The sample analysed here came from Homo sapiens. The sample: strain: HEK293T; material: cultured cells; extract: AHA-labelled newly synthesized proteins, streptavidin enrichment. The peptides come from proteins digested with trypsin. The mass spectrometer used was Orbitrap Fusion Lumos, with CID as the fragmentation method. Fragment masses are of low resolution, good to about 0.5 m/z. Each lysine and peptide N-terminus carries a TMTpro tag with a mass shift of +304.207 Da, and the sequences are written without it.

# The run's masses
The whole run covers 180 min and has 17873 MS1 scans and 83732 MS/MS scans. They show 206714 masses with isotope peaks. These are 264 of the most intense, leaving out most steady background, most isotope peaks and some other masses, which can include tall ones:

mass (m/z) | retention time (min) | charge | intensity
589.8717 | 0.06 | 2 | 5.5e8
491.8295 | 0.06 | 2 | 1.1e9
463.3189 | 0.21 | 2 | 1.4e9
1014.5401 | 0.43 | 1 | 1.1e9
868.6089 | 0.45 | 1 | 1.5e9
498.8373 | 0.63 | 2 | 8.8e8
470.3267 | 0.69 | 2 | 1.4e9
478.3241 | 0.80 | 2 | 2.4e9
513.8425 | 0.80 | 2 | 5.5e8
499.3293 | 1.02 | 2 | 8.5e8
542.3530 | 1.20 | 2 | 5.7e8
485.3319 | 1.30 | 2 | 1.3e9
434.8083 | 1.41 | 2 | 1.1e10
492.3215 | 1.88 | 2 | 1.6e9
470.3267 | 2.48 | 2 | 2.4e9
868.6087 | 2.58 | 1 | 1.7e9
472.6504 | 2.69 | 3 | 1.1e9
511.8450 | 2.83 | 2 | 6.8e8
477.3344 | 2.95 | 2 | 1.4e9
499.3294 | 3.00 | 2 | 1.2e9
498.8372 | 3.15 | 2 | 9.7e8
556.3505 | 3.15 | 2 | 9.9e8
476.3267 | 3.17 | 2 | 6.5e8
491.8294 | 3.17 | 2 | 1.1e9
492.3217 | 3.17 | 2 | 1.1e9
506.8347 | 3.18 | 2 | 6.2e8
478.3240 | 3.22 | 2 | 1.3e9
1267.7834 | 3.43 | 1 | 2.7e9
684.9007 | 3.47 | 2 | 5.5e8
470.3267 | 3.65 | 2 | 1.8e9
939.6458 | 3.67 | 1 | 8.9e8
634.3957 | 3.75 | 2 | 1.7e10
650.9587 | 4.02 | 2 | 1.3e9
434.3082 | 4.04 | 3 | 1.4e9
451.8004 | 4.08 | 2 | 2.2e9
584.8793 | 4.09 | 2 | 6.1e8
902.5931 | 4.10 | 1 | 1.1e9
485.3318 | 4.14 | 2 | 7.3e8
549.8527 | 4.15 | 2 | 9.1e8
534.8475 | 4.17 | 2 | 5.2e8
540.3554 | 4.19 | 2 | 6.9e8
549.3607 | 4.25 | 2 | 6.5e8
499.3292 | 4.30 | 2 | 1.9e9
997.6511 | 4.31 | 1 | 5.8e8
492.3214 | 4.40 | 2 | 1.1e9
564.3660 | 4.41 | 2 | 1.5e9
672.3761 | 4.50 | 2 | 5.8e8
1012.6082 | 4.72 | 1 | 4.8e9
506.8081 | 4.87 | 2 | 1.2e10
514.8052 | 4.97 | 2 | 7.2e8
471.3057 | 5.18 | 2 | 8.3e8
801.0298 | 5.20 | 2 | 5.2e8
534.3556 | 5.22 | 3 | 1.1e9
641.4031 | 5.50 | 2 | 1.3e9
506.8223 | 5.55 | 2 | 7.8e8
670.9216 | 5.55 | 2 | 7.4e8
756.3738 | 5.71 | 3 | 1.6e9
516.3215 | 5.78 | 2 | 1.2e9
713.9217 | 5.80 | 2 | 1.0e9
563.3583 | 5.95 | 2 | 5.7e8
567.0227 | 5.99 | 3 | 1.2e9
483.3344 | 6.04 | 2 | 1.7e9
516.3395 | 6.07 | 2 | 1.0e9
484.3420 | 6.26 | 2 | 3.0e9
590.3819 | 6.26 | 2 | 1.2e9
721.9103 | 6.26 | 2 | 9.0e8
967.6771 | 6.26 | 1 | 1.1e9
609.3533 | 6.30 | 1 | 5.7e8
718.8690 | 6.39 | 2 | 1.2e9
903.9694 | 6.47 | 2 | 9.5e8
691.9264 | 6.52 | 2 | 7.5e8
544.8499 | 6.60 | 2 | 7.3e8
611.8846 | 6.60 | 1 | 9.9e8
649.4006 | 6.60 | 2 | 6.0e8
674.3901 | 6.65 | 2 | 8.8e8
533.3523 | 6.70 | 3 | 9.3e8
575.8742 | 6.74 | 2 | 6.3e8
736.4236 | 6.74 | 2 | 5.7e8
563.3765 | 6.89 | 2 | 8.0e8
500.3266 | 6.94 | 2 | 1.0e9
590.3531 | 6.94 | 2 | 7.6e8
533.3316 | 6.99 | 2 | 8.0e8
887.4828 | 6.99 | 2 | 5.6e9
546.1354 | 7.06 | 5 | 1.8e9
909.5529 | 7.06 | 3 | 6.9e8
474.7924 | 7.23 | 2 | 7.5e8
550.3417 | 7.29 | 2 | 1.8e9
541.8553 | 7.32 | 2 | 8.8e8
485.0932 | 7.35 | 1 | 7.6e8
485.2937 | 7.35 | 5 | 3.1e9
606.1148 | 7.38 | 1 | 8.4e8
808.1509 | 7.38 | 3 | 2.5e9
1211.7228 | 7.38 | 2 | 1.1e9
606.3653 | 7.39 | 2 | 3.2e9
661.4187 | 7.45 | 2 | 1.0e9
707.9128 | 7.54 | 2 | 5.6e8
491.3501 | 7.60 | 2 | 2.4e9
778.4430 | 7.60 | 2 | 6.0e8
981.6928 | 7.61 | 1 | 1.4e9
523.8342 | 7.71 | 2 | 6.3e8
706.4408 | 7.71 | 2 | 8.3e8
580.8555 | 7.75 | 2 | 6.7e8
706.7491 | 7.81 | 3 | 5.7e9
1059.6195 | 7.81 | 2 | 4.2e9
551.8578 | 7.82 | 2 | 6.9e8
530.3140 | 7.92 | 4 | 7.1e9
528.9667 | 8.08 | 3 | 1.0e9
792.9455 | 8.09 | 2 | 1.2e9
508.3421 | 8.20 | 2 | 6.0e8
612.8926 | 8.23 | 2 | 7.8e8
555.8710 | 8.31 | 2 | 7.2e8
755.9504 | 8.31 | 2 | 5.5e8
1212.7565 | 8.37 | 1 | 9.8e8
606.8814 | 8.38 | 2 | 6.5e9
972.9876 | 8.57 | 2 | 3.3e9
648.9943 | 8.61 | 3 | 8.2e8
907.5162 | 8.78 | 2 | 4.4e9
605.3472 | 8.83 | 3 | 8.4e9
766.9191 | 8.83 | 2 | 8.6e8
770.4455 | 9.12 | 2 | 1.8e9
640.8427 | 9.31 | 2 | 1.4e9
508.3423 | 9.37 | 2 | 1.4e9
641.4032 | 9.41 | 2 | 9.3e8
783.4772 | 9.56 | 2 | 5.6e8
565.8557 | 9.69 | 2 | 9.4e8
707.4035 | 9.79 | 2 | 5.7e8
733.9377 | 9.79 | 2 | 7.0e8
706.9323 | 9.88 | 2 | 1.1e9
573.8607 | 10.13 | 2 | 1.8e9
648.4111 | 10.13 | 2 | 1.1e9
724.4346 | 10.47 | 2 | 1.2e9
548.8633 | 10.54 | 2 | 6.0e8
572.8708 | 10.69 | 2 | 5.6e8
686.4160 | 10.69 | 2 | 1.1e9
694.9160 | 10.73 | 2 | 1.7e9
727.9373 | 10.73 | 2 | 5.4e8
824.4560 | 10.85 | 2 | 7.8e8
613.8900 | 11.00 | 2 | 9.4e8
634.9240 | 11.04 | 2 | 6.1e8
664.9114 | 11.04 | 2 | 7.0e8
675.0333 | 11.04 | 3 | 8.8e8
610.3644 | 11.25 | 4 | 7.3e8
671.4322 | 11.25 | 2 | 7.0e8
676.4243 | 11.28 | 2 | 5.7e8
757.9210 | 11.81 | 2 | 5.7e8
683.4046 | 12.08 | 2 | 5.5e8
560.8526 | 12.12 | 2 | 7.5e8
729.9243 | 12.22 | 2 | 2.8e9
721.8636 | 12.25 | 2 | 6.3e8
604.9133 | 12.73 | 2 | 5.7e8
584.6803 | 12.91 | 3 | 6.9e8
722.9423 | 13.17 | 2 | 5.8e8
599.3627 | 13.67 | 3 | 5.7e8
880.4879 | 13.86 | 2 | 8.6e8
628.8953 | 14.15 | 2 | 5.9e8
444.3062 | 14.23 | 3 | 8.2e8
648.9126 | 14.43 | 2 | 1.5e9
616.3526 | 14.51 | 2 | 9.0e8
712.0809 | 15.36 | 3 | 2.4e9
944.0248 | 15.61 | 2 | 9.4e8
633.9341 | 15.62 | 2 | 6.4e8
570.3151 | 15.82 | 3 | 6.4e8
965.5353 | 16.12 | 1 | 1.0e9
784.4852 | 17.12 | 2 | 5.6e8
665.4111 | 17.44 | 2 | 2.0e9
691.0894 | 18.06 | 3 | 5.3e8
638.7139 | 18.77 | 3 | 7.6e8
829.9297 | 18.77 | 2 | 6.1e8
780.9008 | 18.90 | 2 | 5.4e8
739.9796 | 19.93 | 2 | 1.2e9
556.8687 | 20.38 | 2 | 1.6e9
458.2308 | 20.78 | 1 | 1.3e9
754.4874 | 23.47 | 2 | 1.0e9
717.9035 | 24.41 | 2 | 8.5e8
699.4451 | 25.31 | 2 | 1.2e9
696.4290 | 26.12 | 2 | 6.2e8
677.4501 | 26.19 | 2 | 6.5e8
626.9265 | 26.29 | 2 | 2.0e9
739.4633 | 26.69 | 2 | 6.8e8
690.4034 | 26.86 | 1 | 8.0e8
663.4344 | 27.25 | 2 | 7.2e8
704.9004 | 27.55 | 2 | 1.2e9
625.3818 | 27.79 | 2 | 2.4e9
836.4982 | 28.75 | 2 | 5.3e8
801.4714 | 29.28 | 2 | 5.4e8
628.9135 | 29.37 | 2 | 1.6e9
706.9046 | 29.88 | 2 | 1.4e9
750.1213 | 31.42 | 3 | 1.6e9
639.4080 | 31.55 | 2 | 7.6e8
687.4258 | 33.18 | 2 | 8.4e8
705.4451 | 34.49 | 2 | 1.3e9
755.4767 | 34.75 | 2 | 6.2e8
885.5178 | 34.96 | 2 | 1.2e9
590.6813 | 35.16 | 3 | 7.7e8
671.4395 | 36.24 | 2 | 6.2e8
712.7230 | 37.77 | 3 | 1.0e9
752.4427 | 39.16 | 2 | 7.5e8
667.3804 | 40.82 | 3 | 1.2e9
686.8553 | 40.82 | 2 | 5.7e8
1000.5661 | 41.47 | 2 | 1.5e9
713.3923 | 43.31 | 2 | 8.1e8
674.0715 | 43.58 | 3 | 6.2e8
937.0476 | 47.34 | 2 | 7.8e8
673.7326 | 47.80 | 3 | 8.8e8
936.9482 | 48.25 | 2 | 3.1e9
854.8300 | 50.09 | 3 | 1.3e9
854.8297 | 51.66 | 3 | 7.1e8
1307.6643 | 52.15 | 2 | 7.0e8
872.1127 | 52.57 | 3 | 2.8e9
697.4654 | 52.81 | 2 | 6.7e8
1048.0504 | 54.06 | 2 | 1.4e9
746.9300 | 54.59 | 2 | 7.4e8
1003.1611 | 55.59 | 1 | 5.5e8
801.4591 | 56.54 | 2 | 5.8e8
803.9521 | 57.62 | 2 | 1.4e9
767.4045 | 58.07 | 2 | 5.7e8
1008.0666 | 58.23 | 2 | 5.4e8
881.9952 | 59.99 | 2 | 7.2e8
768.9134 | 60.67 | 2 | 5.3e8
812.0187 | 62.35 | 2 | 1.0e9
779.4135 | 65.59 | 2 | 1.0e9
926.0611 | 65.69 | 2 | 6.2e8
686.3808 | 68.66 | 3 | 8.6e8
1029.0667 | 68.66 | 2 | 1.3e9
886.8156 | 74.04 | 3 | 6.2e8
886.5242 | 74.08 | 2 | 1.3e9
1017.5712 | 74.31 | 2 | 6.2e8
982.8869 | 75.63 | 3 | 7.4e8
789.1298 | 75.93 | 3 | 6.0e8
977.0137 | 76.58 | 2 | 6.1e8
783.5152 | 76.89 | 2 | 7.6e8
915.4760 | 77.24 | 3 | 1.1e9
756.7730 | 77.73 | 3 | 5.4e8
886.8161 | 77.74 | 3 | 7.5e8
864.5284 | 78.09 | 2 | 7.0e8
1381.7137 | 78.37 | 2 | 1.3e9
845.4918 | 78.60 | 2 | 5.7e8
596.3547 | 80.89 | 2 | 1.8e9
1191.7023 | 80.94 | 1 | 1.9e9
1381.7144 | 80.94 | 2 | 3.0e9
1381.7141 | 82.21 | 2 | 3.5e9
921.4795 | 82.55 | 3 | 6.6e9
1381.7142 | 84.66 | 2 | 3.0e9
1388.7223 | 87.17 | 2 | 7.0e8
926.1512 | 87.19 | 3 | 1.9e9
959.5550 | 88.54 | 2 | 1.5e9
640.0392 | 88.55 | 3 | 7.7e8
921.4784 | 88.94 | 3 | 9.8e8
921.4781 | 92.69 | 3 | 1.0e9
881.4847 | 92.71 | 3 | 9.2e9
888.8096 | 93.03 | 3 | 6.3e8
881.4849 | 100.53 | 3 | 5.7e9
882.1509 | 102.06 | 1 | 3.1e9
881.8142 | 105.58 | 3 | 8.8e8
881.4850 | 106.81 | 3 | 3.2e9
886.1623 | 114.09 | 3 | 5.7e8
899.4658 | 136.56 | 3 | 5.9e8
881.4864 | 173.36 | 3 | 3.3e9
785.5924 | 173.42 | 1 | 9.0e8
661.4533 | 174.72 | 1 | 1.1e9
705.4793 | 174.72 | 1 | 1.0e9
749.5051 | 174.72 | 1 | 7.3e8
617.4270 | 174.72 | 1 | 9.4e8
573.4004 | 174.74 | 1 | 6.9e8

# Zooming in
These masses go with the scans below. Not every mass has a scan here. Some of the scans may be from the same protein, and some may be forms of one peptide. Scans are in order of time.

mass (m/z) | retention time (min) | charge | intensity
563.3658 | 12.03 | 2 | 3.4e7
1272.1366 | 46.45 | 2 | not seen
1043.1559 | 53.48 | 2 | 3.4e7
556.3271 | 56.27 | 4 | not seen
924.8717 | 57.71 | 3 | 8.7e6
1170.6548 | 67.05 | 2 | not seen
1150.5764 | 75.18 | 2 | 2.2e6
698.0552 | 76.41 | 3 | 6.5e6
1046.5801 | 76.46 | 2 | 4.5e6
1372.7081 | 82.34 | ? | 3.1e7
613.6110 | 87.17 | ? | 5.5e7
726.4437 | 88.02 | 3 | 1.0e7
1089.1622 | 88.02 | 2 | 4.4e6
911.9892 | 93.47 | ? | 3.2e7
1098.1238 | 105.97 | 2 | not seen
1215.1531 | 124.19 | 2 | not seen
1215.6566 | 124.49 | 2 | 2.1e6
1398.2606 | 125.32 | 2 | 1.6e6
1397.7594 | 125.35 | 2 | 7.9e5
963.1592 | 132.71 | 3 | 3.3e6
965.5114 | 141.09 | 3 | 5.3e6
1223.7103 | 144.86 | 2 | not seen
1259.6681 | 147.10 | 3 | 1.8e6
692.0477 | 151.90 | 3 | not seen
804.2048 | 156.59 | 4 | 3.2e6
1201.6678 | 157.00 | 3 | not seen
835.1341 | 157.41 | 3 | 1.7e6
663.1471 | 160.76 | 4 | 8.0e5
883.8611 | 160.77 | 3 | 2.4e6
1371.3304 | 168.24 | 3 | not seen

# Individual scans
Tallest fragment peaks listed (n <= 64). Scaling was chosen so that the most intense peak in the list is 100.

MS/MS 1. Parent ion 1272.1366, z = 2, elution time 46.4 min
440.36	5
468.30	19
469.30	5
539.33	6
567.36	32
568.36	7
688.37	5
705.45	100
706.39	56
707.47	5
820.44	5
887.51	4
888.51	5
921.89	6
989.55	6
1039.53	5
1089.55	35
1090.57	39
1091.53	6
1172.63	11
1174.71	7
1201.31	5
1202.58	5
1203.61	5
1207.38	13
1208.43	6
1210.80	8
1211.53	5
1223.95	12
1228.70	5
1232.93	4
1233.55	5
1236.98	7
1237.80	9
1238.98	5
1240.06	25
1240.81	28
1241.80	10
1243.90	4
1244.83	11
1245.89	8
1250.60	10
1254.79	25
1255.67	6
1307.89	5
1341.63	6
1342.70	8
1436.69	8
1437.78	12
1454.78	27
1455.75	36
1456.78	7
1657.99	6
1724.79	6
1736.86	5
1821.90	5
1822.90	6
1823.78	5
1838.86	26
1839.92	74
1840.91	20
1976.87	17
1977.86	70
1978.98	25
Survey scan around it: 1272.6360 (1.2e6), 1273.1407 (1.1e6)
Ranked matches: {"YVPGSSGSSNTLPTADPFTGAGR": 0.90}
From: Phospholipase A-2-activating protein (PLAA, Q9Y263)
Matched peaks: 705.45 (y7), 820.44 (y8), 1089.55 (y11), 1202.58 (y12), 1976.87 (y21), 468.30 (b1), 567.36 (b2), 1039.53 (b8), 1240.81 (b10), 1341.63 (b11), 1454.78 (b12), 1838.86 (b16), 688.37 (y7-NH3), 1436.69 (b12-H2O), 1437.78 (b12-NH3), 1821.90 (b16-NH3), 440.36 (a1), 539.33 (a2), 469.30 (b1 isotope), 568.36 (b2 isotope), 706.39 (y7 isotope), 1241.80 (b10 isotope)

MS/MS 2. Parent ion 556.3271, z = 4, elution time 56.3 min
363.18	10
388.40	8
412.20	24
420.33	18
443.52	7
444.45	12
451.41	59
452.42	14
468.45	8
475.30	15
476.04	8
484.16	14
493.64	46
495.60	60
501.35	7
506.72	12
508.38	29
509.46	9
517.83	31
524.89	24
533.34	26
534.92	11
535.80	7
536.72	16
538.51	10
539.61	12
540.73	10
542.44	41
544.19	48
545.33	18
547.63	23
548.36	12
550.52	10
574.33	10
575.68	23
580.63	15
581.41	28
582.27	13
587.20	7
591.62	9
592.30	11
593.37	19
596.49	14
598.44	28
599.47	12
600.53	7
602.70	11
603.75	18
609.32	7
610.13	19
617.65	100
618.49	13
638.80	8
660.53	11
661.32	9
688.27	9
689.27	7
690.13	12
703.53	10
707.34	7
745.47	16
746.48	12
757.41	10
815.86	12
Ranked matches: {"KPDHFPFFFK": 0.95}
From: RNA helicase aquarius (AQR, O60306)
Matched peaks: 451.41 (y1), 598.44 (y2), 745.47 (y3), 495.60 (y5 2+), 544.19 (b4 2+), 617.65 (b5 2+), 493.64 (b7 3+), 542.44 (b8 3+), 452.42 (y1 isotope), 599.47 (y2 isotope)

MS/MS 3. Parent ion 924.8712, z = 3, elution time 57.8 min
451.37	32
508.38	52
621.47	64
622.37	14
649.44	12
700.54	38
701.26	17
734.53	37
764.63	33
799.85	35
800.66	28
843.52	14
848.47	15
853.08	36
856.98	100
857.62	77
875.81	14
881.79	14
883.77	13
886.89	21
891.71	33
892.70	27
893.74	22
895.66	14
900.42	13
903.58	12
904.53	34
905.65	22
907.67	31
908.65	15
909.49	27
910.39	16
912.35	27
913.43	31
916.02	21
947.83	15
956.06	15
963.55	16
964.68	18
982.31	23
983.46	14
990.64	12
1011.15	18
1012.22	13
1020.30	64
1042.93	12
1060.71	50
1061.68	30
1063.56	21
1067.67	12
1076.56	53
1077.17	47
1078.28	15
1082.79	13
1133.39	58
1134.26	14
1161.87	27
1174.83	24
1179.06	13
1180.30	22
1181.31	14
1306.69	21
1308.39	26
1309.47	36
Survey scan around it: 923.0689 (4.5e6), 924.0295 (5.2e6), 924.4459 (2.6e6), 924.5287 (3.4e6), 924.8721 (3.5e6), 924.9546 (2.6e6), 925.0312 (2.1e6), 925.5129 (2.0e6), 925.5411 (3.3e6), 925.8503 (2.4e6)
Ranked matches: {"KEAVTFDQANPTQILGK": 0.99}
From: Phospholipase A-2-activating protein (PLAA, Q9Y263)
Matched peaks: 451.37 (y1), 508.38 (y2), 621.47 (y3), 734.53 (y4), 963.55 (y6), 1060.71 (y7), 1174.83 (y8), 700.54 (b7 2+), 764.63 (b8 2+), 799.85 (b9 2+), 856.98 (b10 2+), 956.06 (b12 2+), 1020.30 (b13 2+), 1076.56 (b14 2+), 1133.39 (b15 2+), 1161.87 (b16 2+), 1011.15 (b13-H2O 2+), 1067.67 (b14-H2O 2+), 622.37 (y3 isotope), 1061.68 (y7 isotope)

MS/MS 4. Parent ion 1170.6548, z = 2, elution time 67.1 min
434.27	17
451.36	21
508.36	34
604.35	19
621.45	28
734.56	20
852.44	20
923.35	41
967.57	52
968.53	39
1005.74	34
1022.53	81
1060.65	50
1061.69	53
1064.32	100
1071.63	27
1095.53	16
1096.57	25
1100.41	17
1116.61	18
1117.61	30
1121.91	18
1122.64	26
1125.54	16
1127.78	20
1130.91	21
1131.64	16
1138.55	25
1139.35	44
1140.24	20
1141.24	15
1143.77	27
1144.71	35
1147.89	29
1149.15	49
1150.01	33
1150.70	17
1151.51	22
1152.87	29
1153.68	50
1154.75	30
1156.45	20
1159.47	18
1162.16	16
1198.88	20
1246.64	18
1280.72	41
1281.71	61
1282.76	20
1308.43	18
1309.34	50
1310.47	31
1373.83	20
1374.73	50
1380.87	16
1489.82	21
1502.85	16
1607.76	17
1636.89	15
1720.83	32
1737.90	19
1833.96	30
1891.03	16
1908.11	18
Relative to scan 3, the neutral mass is about 432.30 Da lighter. Recurring here: scan 3's y1, y2, y3, y4 and y7.
Ranked matches: {"EAVTFDQANPTQILGK": 0.98}
From: Phospholipase A-2-activating protein (PLAA, Q9Y263)
Matched peaks: 451.36 (y1), 508.36 (y2), 621.45 (y3), 734.56 (y4), 1060.65 (y7), 1373.83 (y10), 434.27 (b1), 604.35 (b3), 852.44 (b5), 967.57 (b6), 1095.53 (b7), 1280.72 (b9), 968.53 (b6 isotope)

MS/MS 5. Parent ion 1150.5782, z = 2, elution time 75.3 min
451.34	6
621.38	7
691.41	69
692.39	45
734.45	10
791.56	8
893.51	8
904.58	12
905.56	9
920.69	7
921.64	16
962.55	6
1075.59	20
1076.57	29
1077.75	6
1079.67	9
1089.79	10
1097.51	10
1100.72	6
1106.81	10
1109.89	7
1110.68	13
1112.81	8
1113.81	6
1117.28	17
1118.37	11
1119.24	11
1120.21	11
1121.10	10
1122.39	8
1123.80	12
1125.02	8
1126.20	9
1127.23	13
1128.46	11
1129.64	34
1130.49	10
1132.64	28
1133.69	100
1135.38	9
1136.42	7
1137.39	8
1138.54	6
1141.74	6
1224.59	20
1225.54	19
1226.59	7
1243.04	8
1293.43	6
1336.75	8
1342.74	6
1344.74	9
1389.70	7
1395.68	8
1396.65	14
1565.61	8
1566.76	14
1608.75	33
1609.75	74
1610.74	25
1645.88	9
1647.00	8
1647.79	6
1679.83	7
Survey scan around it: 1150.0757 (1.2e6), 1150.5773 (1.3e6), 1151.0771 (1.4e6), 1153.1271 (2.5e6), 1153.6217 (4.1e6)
Ranked matches: {"GQMLGLGNPSFSDPFTGGGR isolated at M+1": 0.55, "GQMLGLGN(deam)PSFSDPFTGGGR": 0.35}
From: Phospholipase A-2-activating protein (PLAA, Q9Y263)
Matched peaks for the first candidate: 691.41 (y7), 893.51 (y9), 1224.59 (y12), 1395.68 (y14), 1565.61 (y16), 621.38 (b3), 734.45 (b4), 791.56 (b5), 904.58 (b6), 1075.59 (b8), 1608.75 (b13), 1389.70 (b11-NH3)

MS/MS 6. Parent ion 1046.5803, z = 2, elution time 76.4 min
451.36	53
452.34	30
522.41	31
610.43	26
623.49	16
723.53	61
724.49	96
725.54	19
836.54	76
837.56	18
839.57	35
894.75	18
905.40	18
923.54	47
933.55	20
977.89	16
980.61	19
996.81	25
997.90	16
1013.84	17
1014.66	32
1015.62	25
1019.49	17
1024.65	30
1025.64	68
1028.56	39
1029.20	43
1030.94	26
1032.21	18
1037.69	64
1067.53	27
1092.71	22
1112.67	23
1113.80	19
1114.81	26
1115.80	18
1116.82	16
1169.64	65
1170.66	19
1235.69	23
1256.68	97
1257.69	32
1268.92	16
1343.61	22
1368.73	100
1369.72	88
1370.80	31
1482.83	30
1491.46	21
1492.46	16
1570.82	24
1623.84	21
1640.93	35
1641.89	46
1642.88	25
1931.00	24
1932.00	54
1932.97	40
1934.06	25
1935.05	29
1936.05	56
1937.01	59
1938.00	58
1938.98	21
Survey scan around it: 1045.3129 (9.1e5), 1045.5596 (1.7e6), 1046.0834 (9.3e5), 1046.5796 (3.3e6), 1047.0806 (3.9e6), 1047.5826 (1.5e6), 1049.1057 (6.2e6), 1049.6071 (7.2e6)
Ranked matches: {"FGTLLSGSWDTTAK": 0.99}
From: Phospholipase A-2-activating protein (PLAA, Q9Y263)
Matched peaks: 451.36 (y1), 522.41 (y2), 623.49 (y3), 724.49 (y4), 839.57 (y5), 1025.64 (y6), 1112.67 (y7), 1169.64 (y8), 1256.68 (y9), 1369.72 (y10), 1482.83 (y11), 1640.93 (y13), 452.34 (b1), 610.43 (b3), 723.53 (b4), 836.54 (b5), 923.54 (b6), 980.61 (b7), 1067.53 (b8), 1368.73 (b10), 1570.82 (b12), 1641.89 (b13), 1235.69 (b9-H2O), 1623.84 (b13-H2O), 1037.69 (p-H2O 2+), 725.54 (y4 isotope), 837.56 (b5 isotope), 1113.80 (y7 isotope), 1170.66 (y8 isotope), 1257.69 (y9 isotope), 1370.80 (y10 isotope), 1642.88 (b13 isotope)

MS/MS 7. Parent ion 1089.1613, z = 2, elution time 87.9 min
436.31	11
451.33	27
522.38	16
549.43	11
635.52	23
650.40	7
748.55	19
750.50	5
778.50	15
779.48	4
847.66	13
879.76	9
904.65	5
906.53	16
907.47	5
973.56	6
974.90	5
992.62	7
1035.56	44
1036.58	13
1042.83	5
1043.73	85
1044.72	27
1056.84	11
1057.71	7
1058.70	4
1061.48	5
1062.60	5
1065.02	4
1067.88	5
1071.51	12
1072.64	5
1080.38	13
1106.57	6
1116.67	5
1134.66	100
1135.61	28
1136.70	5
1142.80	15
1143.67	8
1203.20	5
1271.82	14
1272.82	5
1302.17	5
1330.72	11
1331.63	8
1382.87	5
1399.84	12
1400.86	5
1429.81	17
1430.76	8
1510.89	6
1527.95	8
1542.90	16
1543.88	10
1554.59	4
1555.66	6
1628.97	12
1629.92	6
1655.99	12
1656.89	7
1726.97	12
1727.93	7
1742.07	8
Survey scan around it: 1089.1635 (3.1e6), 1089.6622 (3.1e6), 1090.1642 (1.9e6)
Ranked matches: {"MLTQQEVPVVILAK": 0.99}
From: Leucine--tRNA ligase, mitochondrial (LARS2, Q15031)
Matched peaks: 451.33 (y1), 522.38 (y2), 635.52 (y3), 748.55 (y4), 847.66 (y5), 1043.73 (y7), 1142.80 (y8), 1271.82 (y9), 1399.84 (y10), 1527.95 (y11), 1628.97 (y12), 1742.07 (y13), 436.31 (b1), 549.43 (b2), 650.40 (b3), 778.50 (b4), 906.53 (b5), 1035.56 (b6), 1134.66 (b7), 1330.72 (b9), 1429.81 (b10), 1542.90 (b11), 1655.99 (b12), 1726.97 (b13), 1382.87 (y10-NH3), 1510.89 (y11-NH3), 1116.67 (b7-H2O), 750.50 (a4), 1106.57 (a7), 1080.38 (p-H2O 2+), 779.48 (b4 isotope), 907.47 (b5 isotope), 1036.58 (b6 isotope), 1044.72 (y7 isotope), 1135.61 (b7 isotope), 1143.67 (y8 isotope), 1272.82 (y9 isotope), 1331.63 (b9 isotope), 1400.86 (y10 isotope), 1430.76 (b10 isotope), 1543.88 (b11 isotope), 1629.92 (y12 isotope), 1656.89 (b12 isotope), 1727.93 (b13 isotope)

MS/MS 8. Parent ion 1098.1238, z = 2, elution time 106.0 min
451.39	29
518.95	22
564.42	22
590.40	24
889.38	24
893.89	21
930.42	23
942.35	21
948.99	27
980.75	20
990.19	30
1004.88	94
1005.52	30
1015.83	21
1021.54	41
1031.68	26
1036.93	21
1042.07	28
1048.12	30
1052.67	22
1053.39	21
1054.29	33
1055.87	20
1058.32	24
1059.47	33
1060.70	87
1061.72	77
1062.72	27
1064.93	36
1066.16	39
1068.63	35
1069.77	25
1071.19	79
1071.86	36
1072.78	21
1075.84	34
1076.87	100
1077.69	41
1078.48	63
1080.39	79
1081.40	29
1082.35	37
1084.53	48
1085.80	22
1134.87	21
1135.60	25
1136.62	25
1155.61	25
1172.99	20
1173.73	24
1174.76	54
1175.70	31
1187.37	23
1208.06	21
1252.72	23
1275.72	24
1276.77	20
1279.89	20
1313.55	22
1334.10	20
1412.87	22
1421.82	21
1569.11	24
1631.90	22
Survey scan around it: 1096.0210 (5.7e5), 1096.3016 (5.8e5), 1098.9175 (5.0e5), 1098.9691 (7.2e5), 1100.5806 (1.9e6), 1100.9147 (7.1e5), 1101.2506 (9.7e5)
Ranked matches: {"GIDLGSLVDNEVDLK": 0.90}
From: Sterol regulatory element-binding protein 2 (SREBF2, Q12772)
Matched peaks: 451.39 (y1), 564.42 (y2), 1021.54 (y6), 590.40 (b3), 1059.47 (b8), 1174.76 (b9), 1631.90 (b13), 1031.68 (a8), 1175.70 (b9 isotope)

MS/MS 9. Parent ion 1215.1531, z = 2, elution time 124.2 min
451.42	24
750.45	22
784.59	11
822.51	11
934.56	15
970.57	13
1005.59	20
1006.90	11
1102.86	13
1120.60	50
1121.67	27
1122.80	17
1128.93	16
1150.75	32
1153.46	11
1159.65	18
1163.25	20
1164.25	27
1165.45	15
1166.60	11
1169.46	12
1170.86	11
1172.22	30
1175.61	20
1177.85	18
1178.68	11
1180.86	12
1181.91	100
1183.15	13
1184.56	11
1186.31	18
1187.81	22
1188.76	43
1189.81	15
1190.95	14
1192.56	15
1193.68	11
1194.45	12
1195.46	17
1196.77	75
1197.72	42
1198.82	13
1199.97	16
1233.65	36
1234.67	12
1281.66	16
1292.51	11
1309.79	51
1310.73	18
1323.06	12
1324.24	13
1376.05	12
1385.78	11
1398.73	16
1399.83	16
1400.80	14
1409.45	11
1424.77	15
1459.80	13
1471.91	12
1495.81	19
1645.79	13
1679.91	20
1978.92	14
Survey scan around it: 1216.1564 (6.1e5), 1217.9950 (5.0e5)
Ranked matches: {"AMQDALADLPEWYGIK": 0.99}
From: Leucine--tRNA ligase, mitochondrial (LARS2, Q15031)
Matched peaks: 451.42 (y1), 784.59 (y4), 970.57 (y5), 1196.77 (y7), 1309.79 (y8), 1424.77 (y9), 1495.81 (y10), 1679.91 (y12), 750.45 (b4), 934.56 (b6), 1005.59 (b7), 1120.60 (b8), 1233.65 (b9), 1459.80 (b11), 1645.79 (b12), 1978.92 (b15), 1121.67 (b8 isotope), 1197.72 (y7 isotope), 1234.67 (b9 isotope), 1310.73 (y8 isotope)

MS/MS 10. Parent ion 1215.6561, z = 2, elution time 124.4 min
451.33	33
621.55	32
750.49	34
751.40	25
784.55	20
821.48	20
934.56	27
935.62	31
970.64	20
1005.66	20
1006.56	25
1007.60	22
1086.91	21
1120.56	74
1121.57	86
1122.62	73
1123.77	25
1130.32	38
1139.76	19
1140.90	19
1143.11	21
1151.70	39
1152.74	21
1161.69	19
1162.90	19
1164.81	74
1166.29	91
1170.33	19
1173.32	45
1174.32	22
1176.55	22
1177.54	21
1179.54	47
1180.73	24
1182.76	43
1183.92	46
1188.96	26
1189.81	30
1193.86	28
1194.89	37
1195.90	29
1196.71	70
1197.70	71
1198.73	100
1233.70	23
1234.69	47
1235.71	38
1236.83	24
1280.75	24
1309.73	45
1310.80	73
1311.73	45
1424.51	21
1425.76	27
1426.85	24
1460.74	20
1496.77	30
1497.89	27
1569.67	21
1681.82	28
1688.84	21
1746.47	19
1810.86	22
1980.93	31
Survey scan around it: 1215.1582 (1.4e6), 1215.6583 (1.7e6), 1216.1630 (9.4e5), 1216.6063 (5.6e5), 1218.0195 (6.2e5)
Ranked matches: {"AMQDALADLPEWYGIK isolated at M+1": 0.98}
From: Leucine--tRNA ligase, mitochondrial (LARS2, Q15031)
Matched peaks: 451.33 (y1), 621.55 (y3), 784.55 (y4), 970.64 (y5), 1196.71 (y7), 1309.73 (y8), 750.49 (b4), 821.48 (b5), 934.56 (b6), 1005.66 (b7), 1120.56 (b8), 1233.70 (b9)

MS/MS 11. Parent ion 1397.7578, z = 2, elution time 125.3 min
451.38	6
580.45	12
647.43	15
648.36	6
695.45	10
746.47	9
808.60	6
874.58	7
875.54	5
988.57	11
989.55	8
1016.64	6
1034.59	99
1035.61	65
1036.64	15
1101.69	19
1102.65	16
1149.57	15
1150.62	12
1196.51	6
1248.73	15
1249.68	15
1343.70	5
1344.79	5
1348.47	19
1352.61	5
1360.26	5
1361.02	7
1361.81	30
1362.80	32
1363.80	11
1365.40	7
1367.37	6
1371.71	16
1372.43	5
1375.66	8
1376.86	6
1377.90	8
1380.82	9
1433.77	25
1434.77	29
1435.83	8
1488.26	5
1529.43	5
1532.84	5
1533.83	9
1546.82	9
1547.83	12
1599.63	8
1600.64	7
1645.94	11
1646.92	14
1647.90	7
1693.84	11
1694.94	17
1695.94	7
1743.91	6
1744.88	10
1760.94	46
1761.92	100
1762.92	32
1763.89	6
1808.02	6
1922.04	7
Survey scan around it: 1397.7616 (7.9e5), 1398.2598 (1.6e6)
Ranked matches: {"NLDVGANIFIGNLDPEIDEK": 0.99}
From: Splicing factor 3B subunit 4 (SF3B4, Q15427)
Matched peaks: 451.38 (y1), 580.45 (y2), 695.45 (y3), 808.60 (y4), 1034.59 (y6), 1149.57 (y7), 1433.77 (y10), 1546.82 (y11), 1693.84 (y12), 647.43 (b3), 746.47 (b4), 874.58 (b6), 988.57 (b7), 1101.69 (b8), 1248.73 (b9), 1361.81 (b10), 1532.84 (b12), 1645.94 (b13), 1760.94 (b14), 1343.70 (b10-H2O), 1344.79 (b10-NH3), 1743.91 (b14-NH3), 648.36 (b3 isotope), 875.54 (b6 isotope), 989.55 (b7 isotope), 1035.61 (y6 isotope), 1102.65 (b8 isotope), 1150.62 (y7 isotope)

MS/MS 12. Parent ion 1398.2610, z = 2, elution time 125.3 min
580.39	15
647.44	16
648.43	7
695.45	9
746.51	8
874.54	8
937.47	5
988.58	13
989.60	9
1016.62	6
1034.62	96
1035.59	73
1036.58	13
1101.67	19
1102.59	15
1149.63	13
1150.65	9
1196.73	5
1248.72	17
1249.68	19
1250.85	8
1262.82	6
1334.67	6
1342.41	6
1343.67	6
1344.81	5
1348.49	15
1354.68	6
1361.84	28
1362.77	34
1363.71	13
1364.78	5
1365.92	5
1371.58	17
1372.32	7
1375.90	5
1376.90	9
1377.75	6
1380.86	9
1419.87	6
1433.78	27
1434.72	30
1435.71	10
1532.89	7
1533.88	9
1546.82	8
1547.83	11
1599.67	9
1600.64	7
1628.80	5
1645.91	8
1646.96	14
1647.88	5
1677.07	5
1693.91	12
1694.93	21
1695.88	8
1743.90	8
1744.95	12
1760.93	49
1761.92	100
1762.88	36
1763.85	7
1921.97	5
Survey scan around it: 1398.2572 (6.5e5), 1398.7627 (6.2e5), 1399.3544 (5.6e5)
Ranked matches: {"NLDVGANIFIGNLDPEIDEK isolated at M+1": 0.65, "NLDVGANIFIGN(deam)LDPEIDEK": 0.25, "NLDVGAN(deam)IFIGNLDPEIDEK": 0.10}
From: Splicing factor 3B subunit 4 (SF3B4, Q15427)
Matched peaks for the first candidate: 580.39 (y2), 695.45 (y3), 937.47 (y5), 1034.62 (y6), 1149.63 (y7), 1262.82 (y8), 1376.90 (y9), 1433.78 (y10), 1546.82 (y11), 1693.91 (y12), 647.44 (b3), 746.51 (b4), 874.54 (b6), 988.58 (b7), 1101.67 (b8), 1248.72 (b9), 1361.84 (b10), 1532.89 (b12), 1645.91 (b13), 1760.93 (b14), 1016.62 (y6-H2O), 1343.67 (b10-H2O), 1628.80 (b13-NH3), 1743.90 (b14-NH3), 648.43 (b3 isotope), 989.60 (b7 isotope), 1035.59 (y6 isotope), 1102.59 (b8 isotope), 1150.65 (y7 isotope), 1377.75 (y9 isotope), 1434.72 (y10 isotope)

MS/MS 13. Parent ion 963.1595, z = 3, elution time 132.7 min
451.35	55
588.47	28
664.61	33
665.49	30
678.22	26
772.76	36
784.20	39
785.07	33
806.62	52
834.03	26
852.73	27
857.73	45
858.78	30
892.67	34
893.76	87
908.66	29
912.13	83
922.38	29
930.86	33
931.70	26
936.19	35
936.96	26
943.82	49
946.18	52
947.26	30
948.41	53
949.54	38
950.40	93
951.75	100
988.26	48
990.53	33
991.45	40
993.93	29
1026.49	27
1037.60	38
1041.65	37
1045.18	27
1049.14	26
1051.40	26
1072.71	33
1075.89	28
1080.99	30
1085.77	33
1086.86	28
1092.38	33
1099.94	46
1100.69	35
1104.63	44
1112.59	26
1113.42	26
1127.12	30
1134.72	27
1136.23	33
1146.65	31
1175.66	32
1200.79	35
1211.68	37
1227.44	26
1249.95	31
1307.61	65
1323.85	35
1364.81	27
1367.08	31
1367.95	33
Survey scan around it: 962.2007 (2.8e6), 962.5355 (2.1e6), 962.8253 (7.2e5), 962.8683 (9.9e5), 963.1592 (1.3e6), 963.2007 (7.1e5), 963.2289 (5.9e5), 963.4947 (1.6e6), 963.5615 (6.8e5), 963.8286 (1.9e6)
Ranked matches: {"AAFAHFPELYDFALSNVAEVDTR": 0.90}
From: RNA helicase aquarius (AQR, O60306)
Matched peaks: 990.53 (y9), 1175.66 (b8), 784.20 (b11 2+), 857.73 (b12 2+), 1099.94 (b17 2+)

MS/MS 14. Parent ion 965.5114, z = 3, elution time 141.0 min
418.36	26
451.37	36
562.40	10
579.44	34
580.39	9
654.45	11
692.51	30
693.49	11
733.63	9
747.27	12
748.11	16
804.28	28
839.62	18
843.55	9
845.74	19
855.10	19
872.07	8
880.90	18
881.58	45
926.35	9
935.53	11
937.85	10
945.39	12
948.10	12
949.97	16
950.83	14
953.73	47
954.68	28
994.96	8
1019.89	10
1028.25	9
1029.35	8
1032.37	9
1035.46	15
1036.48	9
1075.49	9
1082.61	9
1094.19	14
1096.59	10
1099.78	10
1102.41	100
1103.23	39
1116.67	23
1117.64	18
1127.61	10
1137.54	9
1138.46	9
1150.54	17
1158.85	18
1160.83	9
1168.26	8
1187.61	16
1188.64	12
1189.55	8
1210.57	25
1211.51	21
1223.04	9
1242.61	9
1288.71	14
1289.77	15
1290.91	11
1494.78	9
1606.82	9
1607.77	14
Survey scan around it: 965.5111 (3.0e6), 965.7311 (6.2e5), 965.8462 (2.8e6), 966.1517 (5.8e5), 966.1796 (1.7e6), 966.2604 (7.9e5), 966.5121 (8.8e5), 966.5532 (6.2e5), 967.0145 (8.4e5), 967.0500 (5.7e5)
Ranked matches: {"LPYNTSDDPWLTAYNFLQK": 0.99}
From: Phospholipase A-2-activating protein (PLAA, Q9Y263)
Matched peaks: 451.37 (y1), 579.44 (y2), 692.51 (y3), 839.62 (y4), 953.73 (y5), 1116.67 (y6), 1187.61 (y7), 1288.71 (y8), 418.36 (b1), 1210.57 (b8), 654.45 (b9 2+), 747.27 (b10 2+), 1606.82 (b11), 804.28 (b11 2+), 1102.41 (b16 2+), 1158.85 (b17 2+), 562.40 (y2-NH3), 580.39 (y2 isotope), 693.49 (y3 isotope), 954.68 (y5 isotope), 1117.64 (y6 isotope), 1188.64 (y7 isotope), 1211.51 (b8 isotope)

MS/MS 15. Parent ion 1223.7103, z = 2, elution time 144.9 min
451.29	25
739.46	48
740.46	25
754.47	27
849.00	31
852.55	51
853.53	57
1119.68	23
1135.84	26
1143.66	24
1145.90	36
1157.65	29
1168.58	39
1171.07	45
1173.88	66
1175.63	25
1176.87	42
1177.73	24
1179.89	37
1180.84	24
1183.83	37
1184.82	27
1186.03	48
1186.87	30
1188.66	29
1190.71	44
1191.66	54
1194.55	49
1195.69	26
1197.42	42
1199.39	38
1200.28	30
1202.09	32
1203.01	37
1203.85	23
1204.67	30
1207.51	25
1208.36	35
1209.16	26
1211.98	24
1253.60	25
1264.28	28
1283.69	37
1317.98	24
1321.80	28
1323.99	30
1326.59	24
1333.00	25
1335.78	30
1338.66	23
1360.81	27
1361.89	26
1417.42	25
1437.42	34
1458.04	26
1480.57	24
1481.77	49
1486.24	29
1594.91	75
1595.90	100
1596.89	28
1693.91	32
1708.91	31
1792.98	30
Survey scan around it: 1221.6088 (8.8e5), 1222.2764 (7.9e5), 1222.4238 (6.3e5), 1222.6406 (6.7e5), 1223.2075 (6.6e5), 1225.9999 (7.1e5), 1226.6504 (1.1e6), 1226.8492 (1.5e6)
Ranked matches: {"TGLYLPTSDIDLVVFGK": 0.90}
From: Terminal nucleotidyltransferase 4B (TENT4B, Q8NDF8) (or a close relative)
Matched peaks: 451.29 (y1), 754.47 (y4), 853.53 (y5), 1194.55 (y8), 1594.91 (y12), 739.46 (b4), 852.55 (b5), 1119.68 (b8-H2O), 740.46 (b4 isotope), 1195.69 (y8 isotope)

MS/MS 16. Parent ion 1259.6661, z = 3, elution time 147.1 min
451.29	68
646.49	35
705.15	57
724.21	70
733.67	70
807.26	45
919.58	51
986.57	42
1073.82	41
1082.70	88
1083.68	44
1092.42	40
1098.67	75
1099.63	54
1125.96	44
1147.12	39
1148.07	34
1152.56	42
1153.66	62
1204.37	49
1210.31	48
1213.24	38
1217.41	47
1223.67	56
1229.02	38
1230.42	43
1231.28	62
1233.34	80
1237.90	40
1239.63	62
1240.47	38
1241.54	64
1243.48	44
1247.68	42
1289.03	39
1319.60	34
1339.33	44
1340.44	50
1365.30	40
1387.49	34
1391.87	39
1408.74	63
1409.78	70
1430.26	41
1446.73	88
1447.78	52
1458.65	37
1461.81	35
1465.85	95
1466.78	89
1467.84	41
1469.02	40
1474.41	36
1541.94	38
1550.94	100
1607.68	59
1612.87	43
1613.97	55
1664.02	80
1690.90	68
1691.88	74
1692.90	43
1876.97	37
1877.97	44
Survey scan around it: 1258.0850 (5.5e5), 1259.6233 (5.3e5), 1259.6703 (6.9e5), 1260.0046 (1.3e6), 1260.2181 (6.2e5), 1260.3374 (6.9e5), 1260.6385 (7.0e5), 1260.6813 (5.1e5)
Ranked matches: {"INN(deam)PELLGQYMIDAGTEFGPGTAYGNALIK": 0.30, "IN(deam)NPELLGQYMIDAGTEFGPGTAYGNALIK": 0.25, "INNPELLGQ(deam)YMIDAGTEFGPGTAYGNALIK": 0.10, "INNPELLGQYMIDAGTEFGPGTAYGNALIK isolated at M+1": 0.10}
From: Endophilin-B1 (SH3GLB1, Q9Y371), if the peptide is right
Matched peaks for the first candidate: 451.29 (y1), 919.58 (y6), 1082.70 (y7), 1153.66 (y8), 1408.74 (y11), 1465.85 (y12), 1612.87 (y13), 986.57 (b6), 1458.65 (b25 2+), 1550.94 (b27 2+), 1607.68 (b28 2+), 1664.02 (b29 2+), 1083.68 (y7 isotope), 1409.78 (y11 isotope), 1466.78 (y12 isotope)

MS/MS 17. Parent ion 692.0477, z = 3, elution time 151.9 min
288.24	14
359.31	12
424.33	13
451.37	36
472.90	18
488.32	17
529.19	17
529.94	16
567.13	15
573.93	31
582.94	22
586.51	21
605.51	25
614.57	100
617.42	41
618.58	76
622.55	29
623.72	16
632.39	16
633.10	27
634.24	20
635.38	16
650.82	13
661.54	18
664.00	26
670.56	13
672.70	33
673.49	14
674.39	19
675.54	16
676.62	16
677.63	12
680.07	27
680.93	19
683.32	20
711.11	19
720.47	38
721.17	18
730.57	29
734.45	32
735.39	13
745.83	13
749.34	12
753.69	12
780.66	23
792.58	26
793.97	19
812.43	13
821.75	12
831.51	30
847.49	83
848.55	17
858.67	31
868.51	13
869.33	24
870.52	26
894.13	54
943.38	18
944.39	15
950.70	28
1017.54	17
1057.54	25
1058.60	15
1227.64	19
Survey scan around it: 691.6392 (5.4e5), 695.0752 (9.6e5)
Ranked matches: {"WENLPLWTLEEALR": 0.99}
From: Terminal nucleotidyltransferase 4B (TENT4B, Q8NDF8)
Matched peaks: 288.24 (y2), 359.31 (y3), 488.32 (y4), 617.42 (y5), 730.57 (y6), 831.51 (y7), 1017.54 (y8), 1227.64 (y10), 614.57 (y10 2+), 792.58 (y13 2+), 734.45 (b3), 847.49 (b4), 622.55 (b7 2+), 672.70 (b8 2+), 793.97 (b10 2+), 858.67 (b11 2+), 894.13 (b12 2+), 950.70 (b13 2+), 664.00 (b8-H2O 2+), 720.47 (b9-H2O 2+), 735.39 (b3 isotope), 848.55 (b4 isotope)

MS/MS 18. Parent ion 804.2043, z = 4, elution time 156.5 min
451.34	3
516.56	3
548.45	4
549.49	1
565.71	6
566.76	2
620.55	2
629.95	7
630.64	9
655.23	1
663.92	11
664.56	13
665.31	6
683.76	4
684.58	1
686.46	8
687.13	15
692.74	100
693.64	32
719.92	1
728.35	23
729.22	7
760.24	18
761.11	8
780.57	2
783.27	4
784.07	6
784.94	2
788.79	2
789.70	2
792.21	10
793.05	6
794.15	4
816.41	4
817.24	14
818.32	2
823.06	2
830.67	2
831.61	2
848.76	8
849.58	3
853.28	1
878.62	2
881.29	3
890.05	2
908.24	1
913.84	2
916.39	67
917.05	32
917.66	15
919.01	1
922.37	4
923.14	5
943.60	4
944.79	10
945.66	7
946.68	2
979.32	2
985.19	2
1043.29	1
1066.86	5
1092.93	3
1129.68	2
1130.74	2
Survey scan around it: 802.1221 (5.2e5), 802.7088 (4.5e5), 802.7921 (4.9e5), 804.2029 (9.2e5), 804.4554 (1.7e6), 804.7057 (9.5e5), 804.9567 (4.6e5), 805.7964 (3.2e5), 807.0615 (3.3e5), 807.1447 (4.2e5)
Ranked matches: {"VSEPLLWELFLQAGPVVNTHMPK": 0.99}
From: Splicing factor 3B subunit 4 (SF3B4, Q15427)
Matched peaks: 451.34 (y1), 548.45 (y2), 917.66 (y5), 663.92 (y9 2+), 692.74 (y10 2+), 728.35 (y11 2+), 792.21 (y12 2+), 848.76 (y13 2+), 943.60 (b6), 686.46 (b9 2+), 760.24 (b10 2+), 916.39 (b13 2+), 944.79 (b14 2+), 549.49 (y2 isotope)

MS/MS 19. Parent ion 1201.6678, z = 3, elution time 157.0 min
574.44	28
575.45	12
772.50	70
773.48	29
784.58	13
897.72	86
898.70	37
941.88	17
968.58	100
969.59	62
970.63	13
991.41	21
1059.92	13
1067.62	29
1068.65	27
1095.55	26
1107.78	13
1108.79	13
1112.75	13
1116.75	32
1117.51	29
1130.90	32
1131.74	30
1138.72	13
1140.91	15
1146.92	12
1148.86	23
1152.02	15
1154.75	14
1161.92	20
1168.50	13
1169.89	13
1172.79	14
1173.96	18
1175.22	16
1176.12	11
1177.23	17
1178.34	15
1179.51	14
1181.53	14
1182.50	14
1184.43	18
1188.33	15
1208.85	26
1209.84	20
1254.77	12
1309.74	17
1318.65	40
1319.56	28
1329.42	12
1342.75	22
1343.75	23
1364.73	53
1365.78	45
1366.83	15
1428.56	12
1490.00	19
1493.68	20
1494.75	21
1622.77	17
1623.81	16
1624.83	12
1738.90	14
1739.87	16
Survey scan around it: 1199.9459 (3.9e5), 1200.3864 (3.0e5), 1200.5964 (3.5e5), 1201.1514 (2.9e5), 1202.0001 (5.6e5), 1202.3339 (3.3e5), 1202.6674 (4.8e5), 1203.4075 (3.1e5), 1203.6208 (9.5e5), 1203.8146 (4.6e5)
Ranked matches: {"LGVPLLPLTPAIYTGAVEEPAEVPVPEQGWR": 0.90}
From: Malonate--CoA ligase ACSF3, mitochondrial (ACSF3, Q4G176)
Matched peaks: 772.50 (y6), 968.58 (y8), 1067.62 (y9), 1364.73 (y12), 1493.68 (y13), 1622.77 (y14), 574.44 (b3), 784.58 (b5), 897.72 (b6), 1107.78 (b8), 1208.85 (b9), 1490.00 (b12), 941.88 (b16 2+), 991.41 (b17 2+), 1318.65 (b23 2+), 575.45 (b3 isotope), 773.48 (y6 isotope), 898.70 (b6 isotope), 969.59 (y8 isotope), 1209.84 (b9 isotope), 1365.78 (y12 isotope), 1494.75 (y13 isotope), 1623.81 (y14 isotope)

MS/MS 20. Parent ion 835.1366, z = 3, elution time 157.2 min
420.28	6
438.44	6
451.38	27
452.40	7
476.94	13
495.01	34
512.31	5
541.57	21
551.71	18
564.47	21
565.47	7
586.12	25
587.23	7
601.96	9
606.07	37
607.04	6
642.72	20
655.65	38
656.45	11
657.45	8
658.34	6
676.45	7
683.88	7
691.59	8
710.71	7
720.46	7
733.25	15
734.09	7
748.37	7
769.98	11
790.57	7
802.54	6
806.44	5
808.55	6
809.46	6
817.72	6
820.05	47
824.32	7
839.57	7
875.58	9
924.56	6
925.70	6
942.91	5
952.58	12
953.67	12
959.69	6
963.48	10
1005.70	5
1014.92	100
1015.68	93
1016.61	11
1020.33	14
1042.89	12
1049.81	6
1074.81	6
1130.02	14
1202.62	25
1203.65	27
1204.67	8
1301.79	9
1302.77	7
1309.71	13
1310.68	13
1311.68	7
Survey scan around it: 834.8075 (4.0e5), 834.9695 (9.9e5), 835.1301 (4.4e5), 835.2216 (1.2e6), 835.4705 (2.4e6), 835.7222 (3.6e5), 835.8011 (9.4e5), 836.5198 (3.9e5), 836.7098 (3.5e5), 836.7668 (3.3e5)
Ranked matches: {"SQVQQLISLPMWMGLQLAR": 0.90}
From: RNA helicase aquarius (AQR, O60306)
Matched peaks: 1202.62 (y10), 601.96 (y10 2+), 875.58 (b5), 495.01 (b6 2+), 1301.79 (b9), 952.58 (b14 2+), 1130.02 (b17 2+), 1302.77 (b9 isotope)

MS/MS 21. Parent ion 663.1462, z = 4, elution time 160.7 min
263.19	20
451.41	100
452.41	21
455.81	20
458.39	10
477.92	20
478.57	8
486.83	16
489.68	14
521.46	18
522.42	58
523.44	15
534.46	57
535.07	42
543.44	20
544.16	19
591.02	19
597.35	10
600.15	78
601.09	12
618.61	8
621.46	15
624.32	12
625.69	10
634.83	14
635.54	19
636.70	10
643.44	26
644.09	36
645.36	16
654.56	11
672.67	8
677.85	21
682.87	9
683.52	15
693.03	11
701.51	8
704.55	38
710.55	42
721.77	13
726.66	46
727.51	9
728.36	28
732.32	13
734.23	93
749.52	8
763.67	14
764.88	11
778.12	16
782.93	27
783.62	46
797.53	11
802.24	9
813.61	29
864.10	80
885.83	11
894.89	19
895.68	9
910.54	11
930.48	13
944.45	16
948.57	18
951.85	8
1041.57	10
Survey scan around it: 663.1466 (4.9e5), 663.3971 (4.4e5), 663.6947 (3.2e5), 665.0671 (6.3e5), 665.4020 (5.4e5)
Ranked matches: {"LLVALGTLISDDSNAVQLAK": 0.90}
From: Phospholipase A-2-activating protein (PLAA, Q9Y263)
Matched peaks: 451.41 (y1), 522.42 (y2), 635.54 (y3), 763.67 (y4), 682.87 (y10 2+), 726.66 (y11 2+), 782.93 (y12 2+), 701.51 (b4), 600.15 (b9 2+), 643.44 (b10 2+), 802.24 (b13 2+), 894.89 (b15 2+), 944.45 (b16 2+), 618.61 (y3-NH3), 452.41 (y1 isotope), 523.44 (y2 isotope), 636.70 (y3 isotope)

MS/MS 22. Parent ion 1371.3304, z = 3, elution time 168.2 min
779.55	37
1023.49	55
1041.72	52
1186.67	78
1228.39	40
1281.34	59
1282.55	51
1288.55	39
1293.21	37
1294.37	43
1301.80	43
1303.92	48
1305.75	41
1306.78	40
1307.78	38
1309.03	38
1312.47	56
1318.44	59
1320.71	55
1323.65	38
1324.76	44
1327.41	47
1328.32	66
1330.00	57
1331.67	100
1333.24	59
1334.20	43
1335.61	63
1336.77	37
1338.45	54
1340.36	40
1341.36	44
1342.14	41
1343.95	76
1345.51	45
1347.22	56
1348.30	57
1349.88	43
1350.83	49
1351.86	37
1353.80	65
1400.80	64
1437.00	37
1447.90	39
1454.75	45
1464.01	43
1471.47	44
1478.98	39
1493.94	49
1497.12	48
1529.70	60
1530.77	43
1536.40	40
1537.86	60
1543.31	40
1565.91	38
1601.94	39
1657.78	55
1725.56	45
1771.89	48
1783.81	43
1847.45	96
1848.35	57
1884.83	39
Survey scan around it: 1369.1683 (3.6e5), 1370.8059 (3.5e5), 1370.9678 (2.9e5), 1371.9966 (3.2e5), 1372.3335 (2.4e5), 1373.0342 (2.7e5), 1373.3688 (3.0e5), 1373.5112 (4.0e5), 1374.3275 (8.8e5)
Ranked matches: {"VFLDPNQYQQDMTNTIQNGAEDVYETFNIIMR": 0.90}
From: RNA helicase aquarius (AQR, O60306)
Matched peaks: 1023.49 (y8), 1186.67 (y9), 1400.80 (y11), 1529.70 (y12), 1657.78 (y14), 1771.89 (y15), 1288.55 (y22 2+), 779.55 (b4), 1537.86 (b10), 1783.81 (b12), 1884.83 (b13), 1228.39 (b18 2+), 1464.01 (b23 2+), 1847.45 (b29 2+), 1530.77 (y12 isotope)

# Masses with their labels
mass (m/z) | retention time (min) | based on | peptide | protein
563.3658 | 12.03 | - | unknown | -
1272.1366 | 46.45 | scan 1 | YVPGSSGSSNTLPTADPFTGAGR | PLAA
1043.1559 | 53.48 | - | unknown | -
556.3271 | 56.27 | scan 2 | KPDHFPFFFK | AQR
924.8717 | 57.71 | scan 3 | KEAVTFDQANPTQILGK | PLAA
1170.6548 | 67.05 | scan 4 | EAVTFDQANPTQILGK | PLAA
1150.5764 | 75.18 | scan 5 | GQMLGLGNPSFSDPFTGGGR isolated at M+1 (uncertain) | PLAA
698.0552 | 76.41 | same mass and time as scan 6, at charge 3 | FGTLLSGSWDTTAK | PLAA
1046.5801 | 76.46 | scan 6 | FGTLLSGSWDTTAK | PLAA
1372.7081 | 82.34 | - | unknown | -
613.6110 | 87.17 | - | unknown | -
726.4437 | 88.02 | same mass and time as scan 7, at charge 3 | MLTQQEVPVVILAK | LARS2
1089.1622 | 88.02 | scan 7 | MLTQQEVPVVILAK | LARS2
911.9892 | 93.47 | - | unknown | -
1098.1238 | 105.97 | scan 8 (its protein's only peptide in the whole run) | GIDLGSLVDNEVDLK | SREBF2 (rests on one peptide)
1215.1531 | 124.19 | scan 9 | AMQDALADLPEWYGIK | LARS2
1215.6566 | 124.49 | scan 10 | AMQDALADLPEWYGIK isolated at M+1 | LARS2
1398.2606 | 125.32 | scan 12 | NLDVGANIFIGNLDPEIDEK isolated at M+1 (uncertain) | SF3B4
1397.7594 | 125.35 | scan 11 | NLDVGANIFIGNLDPEIDEK | SF3B4
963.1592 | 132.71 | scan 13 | AAFAHFPELYDFALSNVAEVDTR | AQR
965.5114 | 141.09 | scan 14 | LPYNTSDDPWLTAYNFLQK | PLAA
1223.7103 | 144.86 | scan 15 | TGLYLPTSDIDLVVFGK | TENT4B (or a close relative)
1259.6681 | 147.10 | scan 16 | INN(deam)PELLGQYMIDAGTEFGPGTAYGNALIK (only a guess) | SH3GLB1, if the peptide is right
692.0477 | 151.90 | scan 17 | WENLPLWTLEEALR | TENT4B
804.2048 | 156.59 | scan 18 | VSEPLLWELFLQAGPVVNTHMPK | SF3B4
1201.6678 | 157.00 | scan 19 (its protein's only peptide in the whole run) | LGVPLLPLTPAIYTGAVEEPAEVPVPEQGWR | ACSF3 (rests on one peptide)
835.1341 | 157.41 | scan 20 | SQVQQLISLPMWMGLQLAR | AQR
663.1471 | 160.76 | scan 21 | LLVALGTLISDDSNAVQLAK | PLAA
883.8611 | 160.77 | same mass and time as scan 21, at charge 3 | LLVALGTLISDDSNAVQLAK | PLAA
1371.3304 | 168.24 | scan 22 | VFLDPNQYQQDMTNTIQNGAEDVYETFNIIMR | AQR

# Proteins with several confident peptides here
- Scans 1, 3, 4, 5, 6, 14 and 21: 7 peptides of Phospholipase A-2-activating protein (PLAA, Q9Y263). These scans cover residues 123-136, 418-436, 457-499, 538-554 and 745-764 of its 795 residues.
- Scans 2, 13, 20 and 22: 4 peptides of RNA helicase aquarius (AQR, O60306). These scans cover residues 115-124, 164-182, 340-362 and 627-658 of its 1485 residues.
- Scans 7, 9 and 10: 2 peptides of Leucine--tRNA ligase, mitochondrial (LARS2, Q15031). These scans cover residues 251-266 and 350-363 of its 903 residues.
- Scans 11, 12 and 18: 2 peptides of Splicing factor 3B subunit 4 (SF3B4, Q15427). These scans cover residues 24-46 and 95-114 of its 424 residues.
- Scans 15 and 17: 2 peptides of Terminal nucleotidyltransferase 4B (TENT4B, Q8NDF8). These scans cover residues 169-199 of its 572 residues. 1 of the peptides could also come from a close relative.